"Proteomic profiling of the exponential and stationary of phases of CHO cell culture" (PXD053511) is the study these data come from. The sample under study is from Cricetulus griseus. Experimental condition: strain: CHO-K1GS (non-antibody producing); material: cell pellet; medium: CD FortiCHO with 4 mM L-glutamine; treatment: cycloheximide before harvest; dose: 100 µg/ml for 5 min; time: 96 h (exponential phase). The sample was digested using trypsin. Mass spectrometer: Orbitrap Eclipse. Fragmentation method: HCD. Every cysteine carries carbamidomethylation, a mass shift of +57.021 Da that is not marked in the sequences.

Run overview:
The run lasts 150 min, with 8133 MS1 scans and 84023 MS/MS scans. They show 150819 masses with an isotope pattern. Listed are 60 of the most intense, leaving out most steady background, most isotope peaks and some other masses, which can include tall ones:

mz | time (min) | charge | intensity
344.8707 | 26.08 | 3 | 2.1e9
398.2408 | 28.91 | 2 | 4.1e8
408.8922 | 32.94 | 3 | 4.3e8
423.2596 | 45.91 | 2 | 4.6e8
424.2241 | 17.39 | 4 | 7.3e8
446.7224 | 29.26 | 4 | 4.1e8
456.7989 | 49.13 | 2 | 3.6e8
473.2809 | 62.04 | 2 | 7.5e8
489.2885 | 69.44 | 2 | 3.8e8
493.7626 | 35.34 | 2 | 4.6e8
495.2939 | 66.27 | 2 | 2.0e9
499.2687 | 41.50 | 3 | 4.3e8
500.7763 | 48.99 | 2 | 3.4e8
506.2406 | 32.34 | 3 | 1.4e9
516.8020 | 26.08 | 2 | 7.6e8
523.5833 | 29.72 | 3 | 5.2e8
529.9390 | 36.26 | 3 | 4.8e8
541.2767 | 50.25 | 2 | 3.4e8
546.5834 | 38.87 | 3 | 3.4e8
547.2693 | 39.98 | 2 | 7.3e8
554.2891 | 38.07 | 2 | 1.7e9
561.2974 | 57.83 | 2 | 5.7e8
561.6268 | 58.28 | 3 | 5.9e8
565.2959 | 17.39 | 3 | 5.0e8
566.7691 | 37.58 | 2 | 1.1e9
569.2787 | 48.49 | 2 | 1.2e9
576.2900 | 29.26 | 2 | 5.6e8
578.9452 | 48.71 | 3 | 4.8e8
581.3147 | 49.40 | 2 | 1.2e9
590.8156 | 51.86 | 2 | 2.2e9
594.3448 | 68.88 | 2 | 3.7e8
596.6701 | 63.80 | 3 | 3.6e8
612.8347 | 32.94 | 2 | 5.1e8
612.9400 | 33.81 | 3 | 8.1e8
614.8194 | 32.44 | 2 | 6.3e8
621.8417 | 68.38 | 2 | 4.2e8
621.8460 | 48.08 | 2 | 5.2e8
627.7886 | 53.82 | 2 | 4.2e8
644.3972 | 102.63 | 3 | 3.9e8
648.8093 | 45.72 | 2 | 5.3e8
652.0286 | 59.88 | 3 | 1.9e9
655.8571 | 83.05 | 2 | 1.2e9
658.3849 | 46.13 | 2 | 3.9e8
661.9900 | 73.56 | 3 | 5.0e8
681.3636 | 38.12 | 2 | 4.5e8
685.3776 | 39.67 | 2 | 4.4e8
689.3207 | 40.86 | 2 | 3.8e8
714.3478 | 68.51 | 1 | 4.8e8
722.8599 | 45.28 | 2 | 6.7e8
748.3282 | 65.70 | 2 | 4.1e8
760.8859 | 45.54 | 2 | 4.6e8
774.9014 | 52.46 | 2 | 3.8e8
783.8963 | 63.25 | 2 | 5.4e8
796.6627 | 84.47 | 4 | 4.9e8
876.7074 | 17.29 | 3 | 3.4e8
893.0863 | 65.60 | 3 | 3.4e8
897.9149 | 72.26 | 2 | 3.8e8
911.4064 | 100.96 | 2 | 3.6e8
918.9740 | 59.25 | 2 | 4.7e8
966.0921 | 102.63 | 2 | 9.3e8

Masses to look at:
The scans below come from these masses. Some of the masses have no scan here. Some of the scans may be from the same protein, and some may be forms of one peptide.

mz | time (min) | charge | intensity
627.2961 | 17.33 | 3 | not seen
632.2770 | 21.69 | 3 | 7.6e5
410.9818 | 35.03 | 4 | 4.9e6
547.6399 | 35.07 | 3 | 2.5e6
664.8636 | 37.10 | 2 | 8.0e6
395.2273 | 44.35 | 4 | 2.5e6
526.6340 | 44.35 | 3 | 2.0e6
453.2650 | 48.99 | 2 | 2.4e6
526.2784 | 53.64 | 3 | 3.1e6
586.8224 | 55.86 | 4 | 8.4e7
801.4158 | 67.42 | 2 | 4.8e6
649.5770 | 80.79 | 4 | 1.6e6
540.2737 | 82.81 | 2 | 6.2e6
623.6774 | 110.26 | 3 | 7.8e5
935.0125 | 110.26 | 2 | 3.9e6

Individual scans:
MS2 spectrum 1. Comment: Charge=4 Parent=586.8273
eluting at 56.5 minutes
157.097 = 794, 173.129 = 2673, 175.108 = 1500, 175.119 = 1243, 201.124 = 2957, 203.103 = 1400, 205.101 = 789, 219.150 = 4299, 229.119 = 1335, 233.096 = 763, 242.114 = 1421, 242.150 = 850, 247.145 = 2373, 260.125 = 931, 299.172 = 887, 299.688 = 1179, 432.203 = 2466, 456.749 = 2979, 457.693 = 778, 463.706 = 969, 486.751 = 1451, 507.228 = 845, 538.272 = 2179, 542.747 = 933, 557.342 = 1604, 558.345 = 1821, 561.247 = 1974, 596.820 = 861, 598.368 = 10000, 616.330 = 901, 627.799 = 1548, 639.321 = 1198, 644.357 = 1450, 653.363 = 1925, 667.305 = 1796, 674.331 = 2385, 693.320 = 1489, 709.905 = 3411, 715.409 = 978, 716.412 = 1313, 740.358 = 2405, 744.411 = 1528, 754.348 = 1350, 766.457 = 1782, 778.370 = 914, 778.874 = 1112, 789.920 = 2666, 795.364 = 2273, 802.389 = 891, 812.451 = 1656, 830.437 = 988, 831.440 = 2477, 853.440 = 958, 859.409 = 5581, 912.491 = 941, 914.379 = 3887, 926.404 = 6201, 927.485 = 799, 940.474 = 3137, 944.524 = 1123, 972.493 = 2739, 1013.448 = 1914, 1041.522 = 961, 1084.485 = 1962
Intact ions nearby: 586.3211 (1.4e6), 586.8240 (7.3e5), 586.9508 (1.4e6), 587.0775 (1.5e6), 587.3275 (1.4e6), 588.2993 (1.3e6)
Top hit: SEKPVLVQHSSILCPAPVLNR, 90%
From: Anthrax toxin receptor (Antxr2, G3I1L1)
Marked peaks:
| m/z | ion |
|---|---|
| 175.119 | y1 |
| 598.368 | y5 |
| 299.688 | y5 2+ |
| 766.457 | y7 |
| 596.820 | b11 2+ |
| 653.363 | b12 2+ |
| 709.905 | b13 2+ |
| 789.920 | b14 2+ |
| 644.357 | b12-H2O 2+ |
Likely co-fragmented peptide: TTGLMGLAVCDTPHER/3 at m/z 586.62, with b2 203.103, b3 260.125, y4 538.272, y5 639.321, y6 754.348, y7 914.379, y8 1013.448, y9 1084.485

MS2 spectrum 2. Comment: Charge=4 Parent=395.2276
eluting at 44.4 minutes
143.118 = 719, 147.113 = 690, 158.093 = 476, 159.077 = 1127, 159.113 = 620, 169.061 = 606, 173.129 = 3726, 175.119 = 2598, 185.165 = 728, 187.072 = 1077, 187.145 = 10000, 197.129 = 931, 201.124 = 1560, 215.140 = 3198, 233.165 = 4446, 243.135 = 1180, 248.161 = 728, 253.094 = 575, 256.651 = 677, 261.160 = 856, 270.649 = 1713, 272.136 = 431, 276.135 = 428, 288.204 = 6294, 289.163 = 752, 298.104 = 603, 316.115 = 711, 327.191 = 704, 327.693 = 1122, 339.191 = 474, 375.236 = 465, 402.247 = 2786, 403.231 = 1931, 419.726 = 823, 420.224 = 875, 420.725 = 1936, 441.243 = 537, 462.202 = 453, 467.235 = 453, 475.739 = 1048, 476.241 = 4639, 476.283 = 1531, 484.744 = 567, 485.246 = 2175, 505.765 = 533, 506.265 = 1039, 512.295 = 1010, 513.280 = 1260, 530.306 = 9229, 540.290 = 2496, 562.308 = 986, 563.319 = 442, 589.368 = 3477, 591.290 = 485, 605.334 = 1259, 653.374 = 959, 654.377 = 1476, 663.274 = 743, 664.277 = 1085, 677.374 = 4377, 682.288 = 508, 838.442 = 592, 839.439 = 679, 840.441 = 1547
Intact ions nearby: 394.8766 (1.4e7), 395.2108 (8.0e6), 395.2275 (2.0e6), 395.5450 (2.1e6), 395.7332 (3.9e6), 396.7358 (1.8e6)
Top hit: LELVLEAHRPICK, 90%
From: Protein c-Fos (Fosl1, G3I2G1)
Marked peaks:
| m/z | ion |
|---|---|
| 147.113 | y1 |
| 420.224 | y3 |
| 441.243 | y7 2+ |
| 505.765 | y8 2+ |
| 562.308 | y9 2+ |
| 243.135 | b2 |
| 215.140 | a2 |
Likely co-fragmented peptide: TLEGELHDLR/3 at m/z 394.88, with y1 175.119, y2 288.204, y3 403.231, y4 540.290, y5 653.374, y7 839.439

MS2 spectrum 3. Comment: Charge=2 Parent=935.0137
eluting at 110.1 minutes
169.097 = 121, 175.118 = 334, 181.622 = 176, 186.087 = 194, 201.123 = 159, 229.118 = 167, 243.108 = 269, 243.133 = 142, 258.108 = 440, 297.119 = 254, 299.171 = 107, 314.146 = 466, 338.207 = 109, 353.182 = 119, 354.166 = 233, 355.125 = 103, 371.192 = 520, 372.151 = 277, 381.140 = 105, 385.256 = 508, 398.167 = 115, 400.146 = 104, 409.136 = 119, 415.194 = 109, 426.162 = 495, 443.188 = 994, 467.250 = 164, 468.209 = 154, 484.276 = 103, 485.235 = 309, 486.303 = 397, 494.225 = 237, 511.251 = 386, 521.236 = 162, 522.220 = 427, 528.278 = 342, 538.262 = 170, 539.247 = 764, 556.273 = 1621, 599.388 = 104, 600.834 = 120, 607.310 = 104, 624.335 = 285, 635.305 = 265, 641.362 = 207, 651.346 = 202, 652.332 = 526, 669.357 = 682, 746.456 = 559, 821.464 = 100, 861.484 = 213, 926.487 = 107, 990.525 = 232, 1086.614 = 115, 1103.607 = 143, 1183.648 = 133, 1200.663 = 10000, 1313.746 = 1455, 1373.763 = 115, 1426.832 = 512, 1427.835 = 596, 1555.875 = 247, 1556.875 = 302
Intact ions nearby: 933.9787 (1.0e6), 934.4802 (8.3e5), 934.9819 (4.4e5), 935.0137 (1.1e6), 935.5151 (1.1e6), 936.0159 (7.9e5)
Top hit: ANQELIPIEDFITPLR, 99%
From: Large ribosomal subunit protein mL40 (Mrpl40, G3HEN4)
Marked peaks:
| m/z | ion |
|---|---|
| 175.118 | y1 |
| 385.256 | y3 |
| 486.303 | y4 |
| 599.388 | y5 |
| 746.456 | y6 |
| 861.484 | y7 |
| 990.525 | y8 |
| 1103.607 | y9 |
| 1200.663 | y10 |
| 600.834 | y10 2+ |
| 1313.746 | y11 |
| 1426.832 | y12 |
| 1555.875 | y13 |
| 186.087 | b2 |
| 314.146 | b3 |
| 443.188 | b4 |
| 556.273 | b5 |
| 669.357 | b6 |
| 297.119 | b3-NH3 |
| 426.162 | b4-NH3 |
| 538.262 | b5-H2O |
| 539.247 | b5-NH3 |
| 651.346 | b6-H2O |
| 652.332 | b6-NH3 |
| 415.194 | a4 |
| 528.278 | a5 |
| 641.362 | a6 |
| 926.487 | parent-NH3 2+ |
| 243.108 | internal NQ |
| 243.133 | internal EL |
| 258.108 | internal QE |
| 353.182 | internal QEL-H2O |
| 371.192 | internal QEL |
| 372.151 | internal NQE |
| 484.276 | internal QELI |
| 485.235 | internal NQEL |
| 1427.835 | y12 isotope |
| 1556.875 | y13 isotope |

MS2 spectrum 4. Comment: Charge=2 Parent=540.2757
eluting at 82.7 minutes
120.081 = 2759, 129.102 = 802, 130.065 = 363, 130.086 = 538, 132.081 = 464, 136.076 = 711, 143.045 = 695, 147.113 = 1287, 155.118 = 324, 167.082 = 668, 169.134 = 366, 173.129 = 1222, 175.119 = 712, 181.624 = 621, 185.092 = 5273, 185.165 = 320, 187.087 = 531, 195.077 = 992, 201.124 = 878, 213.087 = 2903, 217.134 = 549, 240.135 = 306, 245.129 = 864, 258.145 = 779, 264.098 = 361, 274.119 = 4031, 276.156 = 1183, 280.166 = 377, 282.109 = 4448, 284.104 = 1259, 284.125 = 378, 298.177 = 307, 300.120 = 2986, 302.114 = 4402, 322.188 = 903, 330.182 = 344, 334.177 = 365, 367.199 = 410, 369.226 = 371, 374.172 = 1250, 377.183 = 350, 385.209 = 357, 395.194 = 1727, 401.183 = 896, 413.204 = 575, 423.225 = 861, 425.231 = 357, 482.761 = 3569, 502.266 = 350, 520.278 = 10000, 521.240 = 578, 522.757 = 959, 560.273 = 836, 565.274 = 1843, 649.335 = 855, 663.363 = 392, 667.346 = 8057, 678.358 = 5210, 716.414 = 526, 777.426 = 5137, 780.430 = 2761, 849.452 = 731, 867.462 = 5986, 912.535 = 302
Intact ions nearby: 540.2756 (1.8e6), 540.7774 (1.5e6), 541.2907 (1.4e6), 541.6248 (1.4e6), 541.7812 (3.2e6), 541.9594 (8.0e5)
Top hit: DPSLFPFEK, 99%
From: Large ribosomal subunit protein mL40 (Mrpl40, G3HEN4)
Marked peaks:
| m/z | ion |
|---|---|
| 147.113 | y1 |
| 276.156 | y2 |
| 423.225 | y3 |
| 520.278 | y4 |
| 667.346 | y5 |
| 334.177 | y5 2+ |
| 780.430 | y6 |
| 867.462 | y7 |
| 482.761 | y8 2+ |
| 213.087 | b2 |
| 300.120 | b3 |
| 413.204 | b4 |
| 560.273 | b5 |
| 129.102 | y1-H2O |
| 130.086 | y1-NH3 |
| 258.145 | y2-H2O |
| 502.266 | y4-H2O |
| 649.335 | y5-H2O |
| 849.452 | y7-H2O |
| 425.231 | y7-H2O 2+ |
| 195.077 | b2-H2O |
| 282.109 | b3-H2O |
| 395.194 | b4-H2O |
| 185.092 | a2 |
| 385.209 | a4 |
| 173.129 | internal SL-CO |
| 201.124 | internal SL |
| 217.134 | internal FP-CO |
| 245.129 | internal FP |
| 280.166 | internal PSL-H2O |
| 298.177 | internal PSL |
| 374.172 | internal PFE |
| 521.240 | internal FPFE |
| 120.081 | F immonium |
Likely co-fragmented peptide: DWVLNEFR/2 at m/z 539.77, with y1 175.119, b2 302.114, y2 322.188, b3 401.183, y4 565.274, y5 678.358, y6 777.426

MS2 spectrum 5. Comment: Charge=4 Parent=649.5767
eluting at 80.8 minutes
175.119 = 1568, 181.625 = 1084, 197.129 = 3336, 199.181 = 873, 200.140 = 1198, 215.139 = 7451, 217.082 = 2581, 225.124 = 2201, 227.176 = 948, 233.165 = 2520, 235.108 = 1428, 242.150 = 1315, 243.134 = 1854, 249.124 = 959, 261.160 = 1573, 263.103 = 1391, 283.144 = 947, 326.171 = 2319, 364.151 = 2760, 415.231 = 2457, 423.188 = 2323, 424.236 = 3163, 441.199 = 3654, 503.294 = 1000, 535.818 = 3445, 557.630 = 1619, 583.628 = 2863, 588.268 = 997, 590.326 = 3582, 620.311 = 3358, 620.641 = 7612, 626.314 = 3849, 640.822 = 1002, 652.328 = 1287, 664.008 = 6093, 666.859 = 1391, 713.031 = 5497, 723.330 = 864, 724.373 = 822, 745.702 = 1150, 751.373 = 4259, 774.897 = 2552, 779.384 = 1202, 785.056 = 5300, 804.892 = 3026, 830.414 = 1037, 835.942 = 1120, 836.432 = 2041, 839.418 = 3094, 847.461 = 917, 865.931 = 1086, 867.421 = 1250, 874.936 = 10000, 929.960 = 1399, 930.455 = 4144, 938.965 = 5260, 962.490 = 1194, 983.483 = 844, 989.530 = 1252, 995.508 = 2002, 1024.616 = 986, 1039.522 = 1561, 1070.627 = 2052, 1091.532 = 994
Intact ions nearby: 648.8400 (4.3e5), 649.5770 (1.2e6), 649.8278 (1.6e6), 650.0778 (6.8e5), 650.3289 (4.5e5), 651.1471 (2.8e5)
Top hit: ELTDFLQAETDKLEDEKSSLQR, 99%
From: Protein c-Fos (Fosl1, G3I2G1)
Marked peaks:
| m/z | ion |
|---|---|
| 175.119 | y1 |
| 503.294 | y4 |
| 590.326 | y5 |
| 847.461 | y7 |
| 424.236 | y7 2+ |
| 962.490 | y8 |
| 1091.532 | y9 |
| 666.859 | y11 2+ |
| 724.373 | y12 2+ |
| 774.897 | y13 2+ |
| 839.418 | y14 2+ |
| 874.936 | y15 2+ |
| 583.628 | y15 3+ |
| 938.965 | y16 2+ |
| 626.314 | y16 3+ |
| 995.508 | y17 2+ |
| 664.008 | y17 3+ |
| 713.031 | y18 3+ |
| 751.373 | y19 3+ |
| 785.056 | y20 3+ |
| 243.134 | b2 |
| 415.231 | y7-H2O 2+ |
| 830.414 | y14-H2O 2+ |
| 865.931 | y15-H2O 2+ |
| 929.960 | y16-H2O 2+ |
| 930.455 | y16-NH3 2+ |
| 225.124 | b2-H2O |
| 326.171 | b3-H2O |
| 441.199 | b4-H2O |
| 588.268 | b5-H2O |
| 215.139 | a2 |
| 217.082 | internal TD |
| 233.165 | internal FL-CO |
| 235.108 | internal DF-CO |
| 242.150 | internal LQ |
| 261.160 | internal FL |
| 263.103 | internal DF |
| 364.151 | internal TDF |

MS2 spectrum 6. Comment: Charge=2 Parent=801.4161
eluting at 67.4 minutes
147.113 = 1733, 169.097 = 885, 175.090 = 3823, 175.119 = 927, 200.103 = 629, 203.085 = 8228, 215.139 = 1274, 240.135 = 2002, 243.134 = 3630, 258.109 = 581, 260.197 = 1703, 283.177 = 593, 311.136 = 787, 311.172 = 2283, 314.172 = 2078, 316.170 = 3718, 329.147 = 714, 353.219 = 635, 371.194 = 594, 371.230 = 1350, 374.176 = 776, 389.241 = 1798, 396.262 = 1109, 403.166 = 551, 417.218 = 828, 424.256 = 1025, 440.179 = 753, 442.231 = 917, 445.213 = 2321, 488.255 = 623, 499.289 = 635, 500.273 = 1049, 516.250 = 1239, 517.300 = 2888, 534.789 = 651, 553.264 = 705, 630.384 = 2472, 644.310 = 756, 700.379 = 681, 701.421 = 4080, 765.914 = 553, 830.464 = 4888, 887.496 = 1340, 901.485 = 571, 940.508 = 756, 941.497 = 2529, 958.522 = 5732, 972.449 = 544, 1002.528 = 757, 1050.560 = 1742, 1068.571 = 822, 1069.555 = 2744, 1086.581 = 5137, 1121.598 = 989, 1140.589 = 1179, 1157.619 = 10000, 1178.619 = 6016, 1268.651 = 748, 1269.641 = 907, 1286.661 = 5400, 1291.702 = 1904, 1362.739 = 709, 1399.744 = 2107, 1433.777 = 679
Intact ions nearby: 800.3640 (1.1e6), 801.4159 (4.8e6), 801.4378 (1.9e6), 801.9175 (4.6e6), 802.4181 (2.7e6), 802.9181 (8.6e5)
Top hit: AMLEAQQEALQELK, 99%
From: Large ribosomal subunit protein mL40 (Mrpl40, G3HEN4)
Marked peaks:
| m/z | ion |
|---|---|
| 147.113 | y1 |
| 260.197 | y2 |
| 389.241 | y3 |
| 517.300 | y4 |
| 630.384 | y5 |
| 701.421 | y6 |
| 830.464 | y7 |
| 958.522 | y8 |
| 1086.581 | y9 |
| 1157.619 | y10 |
| 1286.661 | y11 |
| 1399.744 | y12 |
| 700.379 | y12 2+ |
| 203.085 | b2 |
| 316.170 | b3 |
| 445.213 | b4 |
| 516.250 | b5 |
| 644.310 | b6 |
| 972.449 | b9 |
| 371.230 | y3-H2O |
| 499.289 | y4-H2O |
| 500.273 | y4-NH3 |
| 940.508 | y8-H2O |
| 941.497 | y8-NH3 |
| 1068.571 | y9-H2O |
| 1069.555 | y9-NH3 |
| 534.789 | y9-H2O 2+ |
| 1140.589 | y10-NH3 |
| 1268.651 | y11-H2O |
| 1269.641 | y11-NH3 |
| 175.090 | a2 |
| 417.218 | a4 |
| 488.255 | a5 |
| 200.103 | internal AQ |
| 215.139 | internal LE-CO |
| 243.134 | internal LE |
| 258.109 | internal QE |
| 311.136 | internal EAQ-H2O |
| 314.172 | internal LEA |
| 329.147 | internal EAQ |
| 371.194 | internal LQE |
| 374.176 | internal MLE |
| 442.231 | internal LEAQ |

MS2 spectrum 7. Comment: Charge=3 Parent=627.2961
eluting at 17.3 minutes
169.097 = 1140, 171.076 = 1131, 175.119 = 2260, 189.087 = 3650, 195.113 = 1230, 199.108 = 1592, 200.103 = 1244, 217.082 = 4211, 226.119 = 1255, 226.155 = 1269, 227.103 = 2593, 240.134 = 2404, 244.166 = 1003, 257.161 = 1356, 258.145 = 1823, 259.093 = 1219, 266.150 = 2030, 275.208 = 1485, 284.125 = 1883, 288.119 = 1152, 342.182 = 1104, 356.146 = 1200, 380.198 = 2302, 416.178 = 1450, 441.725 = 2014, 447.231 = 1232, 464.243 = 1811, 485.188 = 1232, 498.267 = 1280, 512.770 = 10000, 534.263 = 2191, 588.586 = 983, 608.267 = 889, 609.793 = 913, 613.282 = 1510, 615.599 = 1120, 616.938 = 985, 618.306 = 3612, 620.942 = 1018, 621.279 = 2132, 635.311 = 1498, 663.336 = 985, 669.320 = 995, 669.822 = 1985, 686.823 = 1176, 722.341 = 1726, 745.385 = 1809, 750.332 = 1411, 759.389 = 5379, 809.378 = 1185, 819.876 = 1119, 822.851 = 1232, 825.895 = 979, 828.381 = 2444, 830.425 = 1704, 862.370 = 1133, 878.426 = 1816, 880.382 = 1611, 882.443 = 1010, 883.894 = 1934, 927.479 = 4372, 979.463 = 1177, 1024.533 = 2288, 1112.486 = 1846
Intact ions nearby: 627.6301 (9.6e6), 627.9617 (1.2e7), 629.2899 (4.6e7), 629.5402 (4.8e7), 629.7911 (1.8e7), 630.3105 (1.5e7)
Top hit: IPEGDKDTGGTSSTSGSGAR, 90%
From: Protein c-Fos (Fosl1, G3I2G1)
Marked peaks:
| m/z | ion |
|---|---|
| 175.119 | y1 |
| 447.231 | y5 |
| 534.263 | y6 |
| 635.311 | y7 |
| 722.341 | y8 |
| 809.378 | y9 |
| 883.894 | y19 2+ |

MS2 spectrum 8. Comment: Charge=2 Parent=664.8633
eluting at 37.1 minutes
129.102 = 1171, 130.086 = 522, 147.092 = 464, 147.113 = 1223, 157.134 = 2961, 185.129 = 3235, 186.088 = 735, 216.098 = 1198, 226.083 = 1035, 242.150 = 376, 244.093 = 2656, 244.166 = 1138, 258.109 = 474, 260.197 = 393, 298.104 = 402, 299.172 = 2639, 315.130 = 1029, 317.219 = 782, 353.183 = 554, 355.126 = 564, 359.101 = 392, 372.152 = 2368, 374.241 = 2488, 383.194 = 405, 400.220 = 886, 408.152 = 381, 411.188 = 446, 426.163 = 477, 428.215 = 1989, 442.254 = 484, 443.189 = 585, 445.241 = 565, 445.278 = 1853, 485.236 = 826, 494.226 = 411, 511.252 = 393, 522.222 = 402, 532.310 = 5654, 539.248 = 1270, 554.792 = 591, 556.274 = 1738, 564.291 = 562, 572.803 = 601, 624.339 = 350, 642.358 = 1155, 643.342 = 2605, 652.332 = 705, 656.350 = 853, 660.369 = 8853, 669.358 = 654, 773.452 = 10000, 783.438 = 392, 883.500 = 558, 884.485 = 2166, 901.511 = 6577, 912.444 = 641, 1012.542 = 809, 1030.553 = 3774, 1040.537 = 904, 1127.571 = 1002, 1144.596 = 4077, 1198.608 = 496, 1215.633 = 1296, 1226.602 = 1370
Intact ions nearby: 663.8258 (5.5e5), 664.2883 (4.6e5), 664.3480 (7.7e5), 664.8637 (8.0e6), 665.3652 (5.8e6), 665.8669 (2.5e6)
Top hit: LANEQIQSAGGLK, 99%
From: Anthrax toxin receptor (Antxr2, G3I1L1)
Marked peaks:
| m/z | ion |
|---|---|
| 147.113 | y1 |
| 260.197 | y2 |
| 317.219 | y3 |
| 374.241 | y4 |
| 445.278 | y5 |
| 532.310 | y6 |
| 660.369 | y7 |
| 773.452 | y8 |
| 901.511 | y9 |
| 1030.553 | y10 |
| 1144.596 | y11 |
| 572.803 | y11 2+ |
| 1215.633 | y12 |
| 185.129 | b2 |
| 299.172 | b3 |
| 428.215 | b4 |
| 556.274 | b5 |
| 669.358 | b6 |
| 129.102 | y1-H2O |
| 130.086 | y1-NH3 |
| 642.358 | y7-H2O |
| 643.342 | y7-NH3 |
| 883.500 | y9-H2O |
| 884.485 | y9-NH3 |
| 442.254 | y9-H2O 2+ |
| 1012.542 | y10-H2O |
| 1127.571 | y11-NH3 |
| 564.291 | y11-NH3 2+ |
| 1198.608 | y12-NH3 |
| 411.188 | b4-NH3 |
| 539.248 | b5-NH3 |
| 652.332 | b6-NH3 |
| 157.134 | a2 |
| 400.220 | a4 |
| 656.350 | parent-NH3 2+ |
| 186.088 | internal AN |
| 216.098 | internal QS |
| 226.083 | internal NE-H2O |
| 242.150 | internal QI |
| 244.093 | internal NE |
| 258.109 | internal EQ |
| 315.130 | internal ANE |
| 372.152 | internal NEQ |
| 443.189 | internal ANEQ |
| 485.236 | internal NEQI |

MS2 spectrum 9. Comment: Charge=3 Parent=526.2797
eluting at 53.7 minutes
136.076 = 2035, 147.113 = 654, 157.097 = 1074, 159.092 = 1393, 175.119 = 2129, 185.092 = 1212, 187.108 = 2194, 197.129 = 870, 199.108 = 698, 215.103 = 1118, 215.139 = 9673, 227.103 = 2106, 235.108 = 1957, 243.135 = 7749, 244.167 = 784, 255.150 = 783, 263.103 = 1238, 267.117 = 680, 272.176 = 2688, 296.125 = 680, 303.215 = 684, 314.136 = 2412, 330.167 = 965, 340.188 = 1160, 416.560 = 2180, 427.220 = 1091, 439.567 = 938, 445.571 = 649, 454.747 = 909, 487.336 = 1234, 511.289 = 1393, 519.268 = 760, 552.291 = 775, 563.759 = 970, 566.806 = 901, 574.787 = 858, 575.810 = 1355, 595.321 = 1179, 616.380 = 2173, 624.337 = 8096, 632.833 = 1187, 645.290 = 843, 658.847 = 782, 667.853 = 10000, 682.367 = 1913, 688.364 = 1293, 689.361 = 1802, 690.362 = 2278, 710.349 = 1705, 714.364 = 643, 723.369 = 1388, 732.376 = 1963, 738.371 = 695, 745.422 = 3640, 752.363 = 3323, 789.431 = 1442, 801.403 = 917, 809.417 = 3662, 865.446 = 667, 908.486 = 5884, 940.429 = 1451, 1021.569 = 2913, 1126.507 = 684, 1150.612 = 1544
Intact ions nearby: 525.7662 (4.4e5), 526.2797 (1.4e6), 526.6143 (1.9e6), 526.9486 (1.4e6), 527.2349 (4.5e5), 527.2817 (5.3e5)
Top hit: LESPELYEEAIKR, 99%
From: Large ribosomal subunit protein mL40 (Mrpl40, G3HEN4)
Marked peaks:
| m/z | ion |
|---|---|
| 175.119 | y1 |
| 303.215 | y2 |
| 487.336 | y4 |
| 616.380 | y5 |
| 745.422 | y6 |
| 908.486 | y7 |
| 454.747 | y7 2+ |
| 1021.569 | y8 |
| 511.289 | y8 2+ |
| 1150.612 | y9 |
| 575.810 | y9 2+ |
| 624.337 | y10 2+ |
| 416.560 | y10 3+ |
| 667.853 | y11 2+ |
| 445.571 | y11 3+ |
| 732.376 | y12 2+ |
| 243.135 | b2 |
| 330.167 | b3 |
| 427.220 | b4 |
| 566.806 | y9-H2O 2+ |
| 658.847 | y11-H2O 2+ |
| 723.369 | y12-H2O 2+ |
| 215.139 | a2 |
| 157.097 | internal SP-CO |
| 185.092 | internal SP |
| 199.108 | internal PE-CO |
| 227.103 | internal PE |
| 296.125 | internal ESP-H2O |
| 314.136 | internal ESP |
| 340.188 | internal PEL |
| 136.076 | Y immonium |

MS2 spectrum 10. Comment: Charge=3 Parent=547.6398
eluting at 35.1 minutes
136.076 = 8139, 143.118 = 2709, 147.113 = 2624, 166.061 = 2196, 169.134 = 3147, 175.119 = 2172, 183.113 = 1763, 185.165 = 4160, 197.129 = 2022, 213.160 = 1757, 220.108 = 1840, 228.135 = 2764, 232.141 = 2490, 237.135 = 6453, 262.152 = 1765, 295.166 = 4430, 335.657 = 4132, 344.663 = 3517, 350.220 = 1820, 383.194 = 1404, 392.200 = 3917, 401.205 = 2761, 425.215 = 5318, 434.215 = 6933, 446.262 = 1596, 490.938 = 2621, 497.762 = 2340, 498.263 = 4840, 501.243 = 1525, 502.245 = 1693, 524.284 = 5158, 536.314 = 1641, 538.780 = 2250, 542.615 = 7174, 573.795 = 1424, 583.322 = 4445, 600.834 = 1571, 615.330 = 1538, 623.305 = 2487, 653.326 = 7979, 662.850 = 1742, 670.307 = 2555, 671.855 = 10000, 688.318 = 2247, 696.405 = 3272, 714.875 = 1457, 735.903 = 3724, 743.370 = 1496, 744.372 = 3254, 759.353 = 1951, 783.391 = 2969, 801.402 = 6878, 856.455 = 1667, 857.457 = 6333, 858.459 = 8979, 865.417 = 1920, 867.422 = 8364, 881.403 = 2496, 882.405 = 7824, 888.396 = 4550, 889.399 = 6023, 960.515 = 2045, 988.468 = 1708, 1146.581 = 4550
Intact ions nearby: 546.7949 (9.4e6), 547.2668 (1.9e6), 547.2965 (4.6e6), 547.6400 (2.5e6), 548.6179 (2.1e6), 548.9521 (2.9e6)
Top hit: AVKPVGETYIHEGLK, 99%
From: Anthrax toxin receptor (Antxr2, G3I1L1)
Marked peaks:
| m/z | ion |
|---|---|
| 147.113 | y1 |
| 446.262 | y4 |
| 583.322 | y5 |
| 696.405 | y6 |
| 960.515 | y8 |
| 1146.581 | y10 |
| 573.795 | y10 2+ |
| 671.855 | y12 2+ |
| 735.903 | y13 2+ |
| 490.938 | y13 3+ |
| 662.850 | b12 2+ |
| 143.118 | a2 |
| 383.194 | internal PVGE |
| 136.076 | Y immonium |
Likely co-fragmented peptide: VHIEIGPDGR/2 at m/z 546.79, with y1 175.119, y2 232.141, b2 237.135, b3 350.220, y5 501.243, y7 743.370, y8 856.455

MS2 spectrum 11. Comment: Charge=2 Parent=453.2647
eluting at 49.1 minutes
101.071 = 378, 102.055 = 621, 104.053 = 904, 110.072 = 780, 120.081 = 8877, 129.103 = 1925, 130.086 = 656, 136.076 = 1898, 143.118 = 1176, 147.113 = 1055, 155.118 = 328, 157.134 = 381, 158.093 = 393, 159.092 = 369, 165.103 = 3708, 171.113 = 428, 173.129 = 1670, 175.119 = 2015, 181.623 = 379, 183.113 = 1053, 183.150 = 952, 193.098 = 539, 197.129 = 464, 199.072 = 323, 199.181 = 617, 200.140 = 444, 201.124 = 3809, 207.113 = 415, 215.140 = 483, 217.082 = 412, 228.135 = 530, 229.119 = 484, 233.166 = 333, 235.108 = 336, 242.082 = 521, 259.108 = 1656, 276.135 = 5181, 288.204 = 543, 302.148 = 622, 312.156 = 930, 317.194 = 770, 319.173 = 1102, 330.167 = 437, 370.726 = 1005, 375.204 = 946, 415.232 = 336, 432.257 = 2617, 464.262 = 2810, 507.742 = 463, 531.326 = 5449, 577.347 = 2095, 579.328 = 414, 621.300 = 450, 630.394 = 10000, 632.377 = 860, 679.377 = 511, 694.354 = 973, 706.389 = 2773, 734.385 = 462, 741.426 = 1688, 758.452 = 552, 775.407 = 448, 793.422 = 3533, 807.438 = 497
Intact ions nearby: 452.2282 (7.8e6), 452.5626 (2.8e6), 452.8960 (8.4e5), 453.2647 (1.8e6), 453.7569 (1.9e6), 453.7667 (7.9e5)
Top hit: FQVVLSGR, 99%
From: Anthrax toxin receptor (Antxr2, G3I1L1)
Marked peaks:
| m/z | ion |
|---|---|
| 175.119 | y1 |
| 319.173 | y3 |
| 432.257 | y4 |
| 531.326 | y5 |
| 630.394 | y6 |
| 758.452 | y7 |
| 276.135 | b2 |
| 375.204 | b3 |
| 158.093 | y1-NH3 |
| 302.148 | y3-NH3 |
| 415.232 | y4-NH3 |
| 741.426 | y7-NH3 |
| 370.726 | y7-H2O 2+ |
| 259.108 | b2-NH3 |
| 173.129 | internal LS-CO |
| 183.113 | internal LS-H2O |
| 200.140 | internal QV-CO |
| 201.124 | internal LS |
| 228.135 | internal QV |
| 101.071 | Q immonium |
| 120.081 | F immonium |

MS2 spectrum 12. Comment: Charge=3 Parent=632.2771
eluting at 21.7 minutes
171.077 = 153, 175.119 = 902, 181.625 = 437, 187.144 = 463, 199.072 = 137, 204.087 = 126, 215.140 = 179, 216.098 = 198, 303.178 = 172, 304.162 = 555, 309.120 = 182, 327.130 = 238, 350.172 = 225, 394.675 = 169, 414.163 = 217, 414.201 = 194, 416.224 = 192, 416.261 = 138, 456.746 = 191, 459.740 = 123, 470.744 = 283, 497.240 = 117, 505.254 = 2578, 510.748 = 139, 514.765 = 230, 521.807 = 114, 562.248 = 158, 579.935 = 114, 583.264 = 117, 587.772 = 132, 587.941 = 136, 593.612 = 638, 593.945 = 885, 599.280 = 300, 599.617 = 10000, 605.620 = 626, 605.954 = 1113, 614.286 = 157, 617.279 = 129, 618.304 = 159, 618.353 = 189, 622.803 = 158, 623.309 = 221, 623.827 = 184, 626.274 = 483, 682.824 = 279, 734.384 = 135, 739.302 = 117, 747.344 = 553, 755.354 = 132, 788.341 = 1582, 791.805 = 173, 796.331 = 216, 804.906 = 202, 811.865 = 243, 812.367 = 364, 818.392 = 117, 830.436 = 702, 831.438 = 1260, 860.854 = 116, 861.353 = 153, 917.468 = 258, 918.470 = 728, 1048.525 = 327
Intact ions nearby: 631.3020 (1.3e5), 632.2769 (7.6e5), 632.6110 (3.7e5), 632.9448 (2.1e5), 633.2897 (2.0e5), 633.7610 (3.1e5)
Top hit: RRPCEQIS[Phospho]PEEEER, 99%
From: Protein c-Fos (Fosl1, G3I2G1)
Marked peaks:
| m/z | ion |
|---|---|
| 175.119 | y1 |
| 304.162 | y2 |
| 562.248 | y4 |
| 788.341 | y6 |
| 394.675 | y6 2+ |
| 791.805 | y12 2+ |
| 350.172 | b5 2+ |
| 414.201 | b6 2+ |
| 470.744 | b7 2+ |
| 796.331 | b12 2+ |
| 860.854 | b13 2+ |
| 861.353 | y13-NH3 2+ |
| 505.254 | b8-H3PO4 2+ |
| 618.304 | b10-H3PO4 2+ |
| 682.824 | b11-H3PO4 2+ |
| 747.344 | b12-H3PO4 2+ |
| 811.865 | b13-H3PO4 2+ |
| 599.617 | parent-H3PO4 3+ |
| 626.274 | parent-H2O 3+ |
| 812.367 | b13-H3PO4 2+ isotope |

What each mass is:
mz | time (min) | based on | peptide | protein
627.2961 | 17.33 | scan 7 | IPEGDKDTGGTSSTSGSGAR | Fosl1
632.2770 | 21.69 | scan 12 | RRPCEQIS[Phospho]PEEEER | Fosl1
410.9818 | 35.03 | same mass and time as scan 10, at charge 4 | AVKPVGETYIHEGLK | Antxr2
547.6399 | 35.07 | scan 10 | AVKPVGETYIHEGLK | Antxr2
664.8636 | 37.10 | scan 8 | LANEQIQSAGGLK | Antxr2
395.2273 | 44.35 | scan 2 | LELVLEAHRPICK | Fosl1
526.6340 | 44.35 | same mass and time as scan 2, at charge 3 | LELVLEAHRPICK | Fosl1
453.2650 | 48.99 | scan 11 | FQVVLSGR | Antxr2
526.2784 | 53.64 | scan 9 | LESPELYEEAIKR | Mrpl40
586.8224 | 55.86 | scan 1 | SEKPVLVQHSSILCPAPVLNR | Antxr2
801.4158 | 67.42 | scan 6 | AMLEAQQEALQELK | Mrpl40
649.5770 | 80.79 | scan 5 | ELTDFLQAETDKLEDEKSSLQR | Fosl1
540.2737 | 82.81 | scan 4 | DPSLFPFEK | Mrpl40
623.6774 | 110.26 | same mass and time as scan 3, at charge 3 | ANQELIPIEDFITPLR | Mrpl40
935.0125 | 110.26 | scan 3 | ANQELIPIEDFITPLR | Mrpl40

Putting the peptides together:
- Scans 1, 8, 10 and 11: 4 peptides of Anthrax toxin receptor (Antxr2, G3I1L1). These scans cover residues 111-138, 235-242 and 266-286 of its 487 residues.
- Scans 2, 5, 7 and 12: 4 peptides of Protein c-Fos (Fosl1, G3I2G1). These scans cover residues 96-109, 130-151 and 163-195 of its 279 residues.
- Scans 3, 4, 6 and 9: 4 peptides of Large ribosomal subunit protein mL40 (Mrpl40, G3HEN4). These scans cover residues 78-93 and 138-173 of its 206 residues.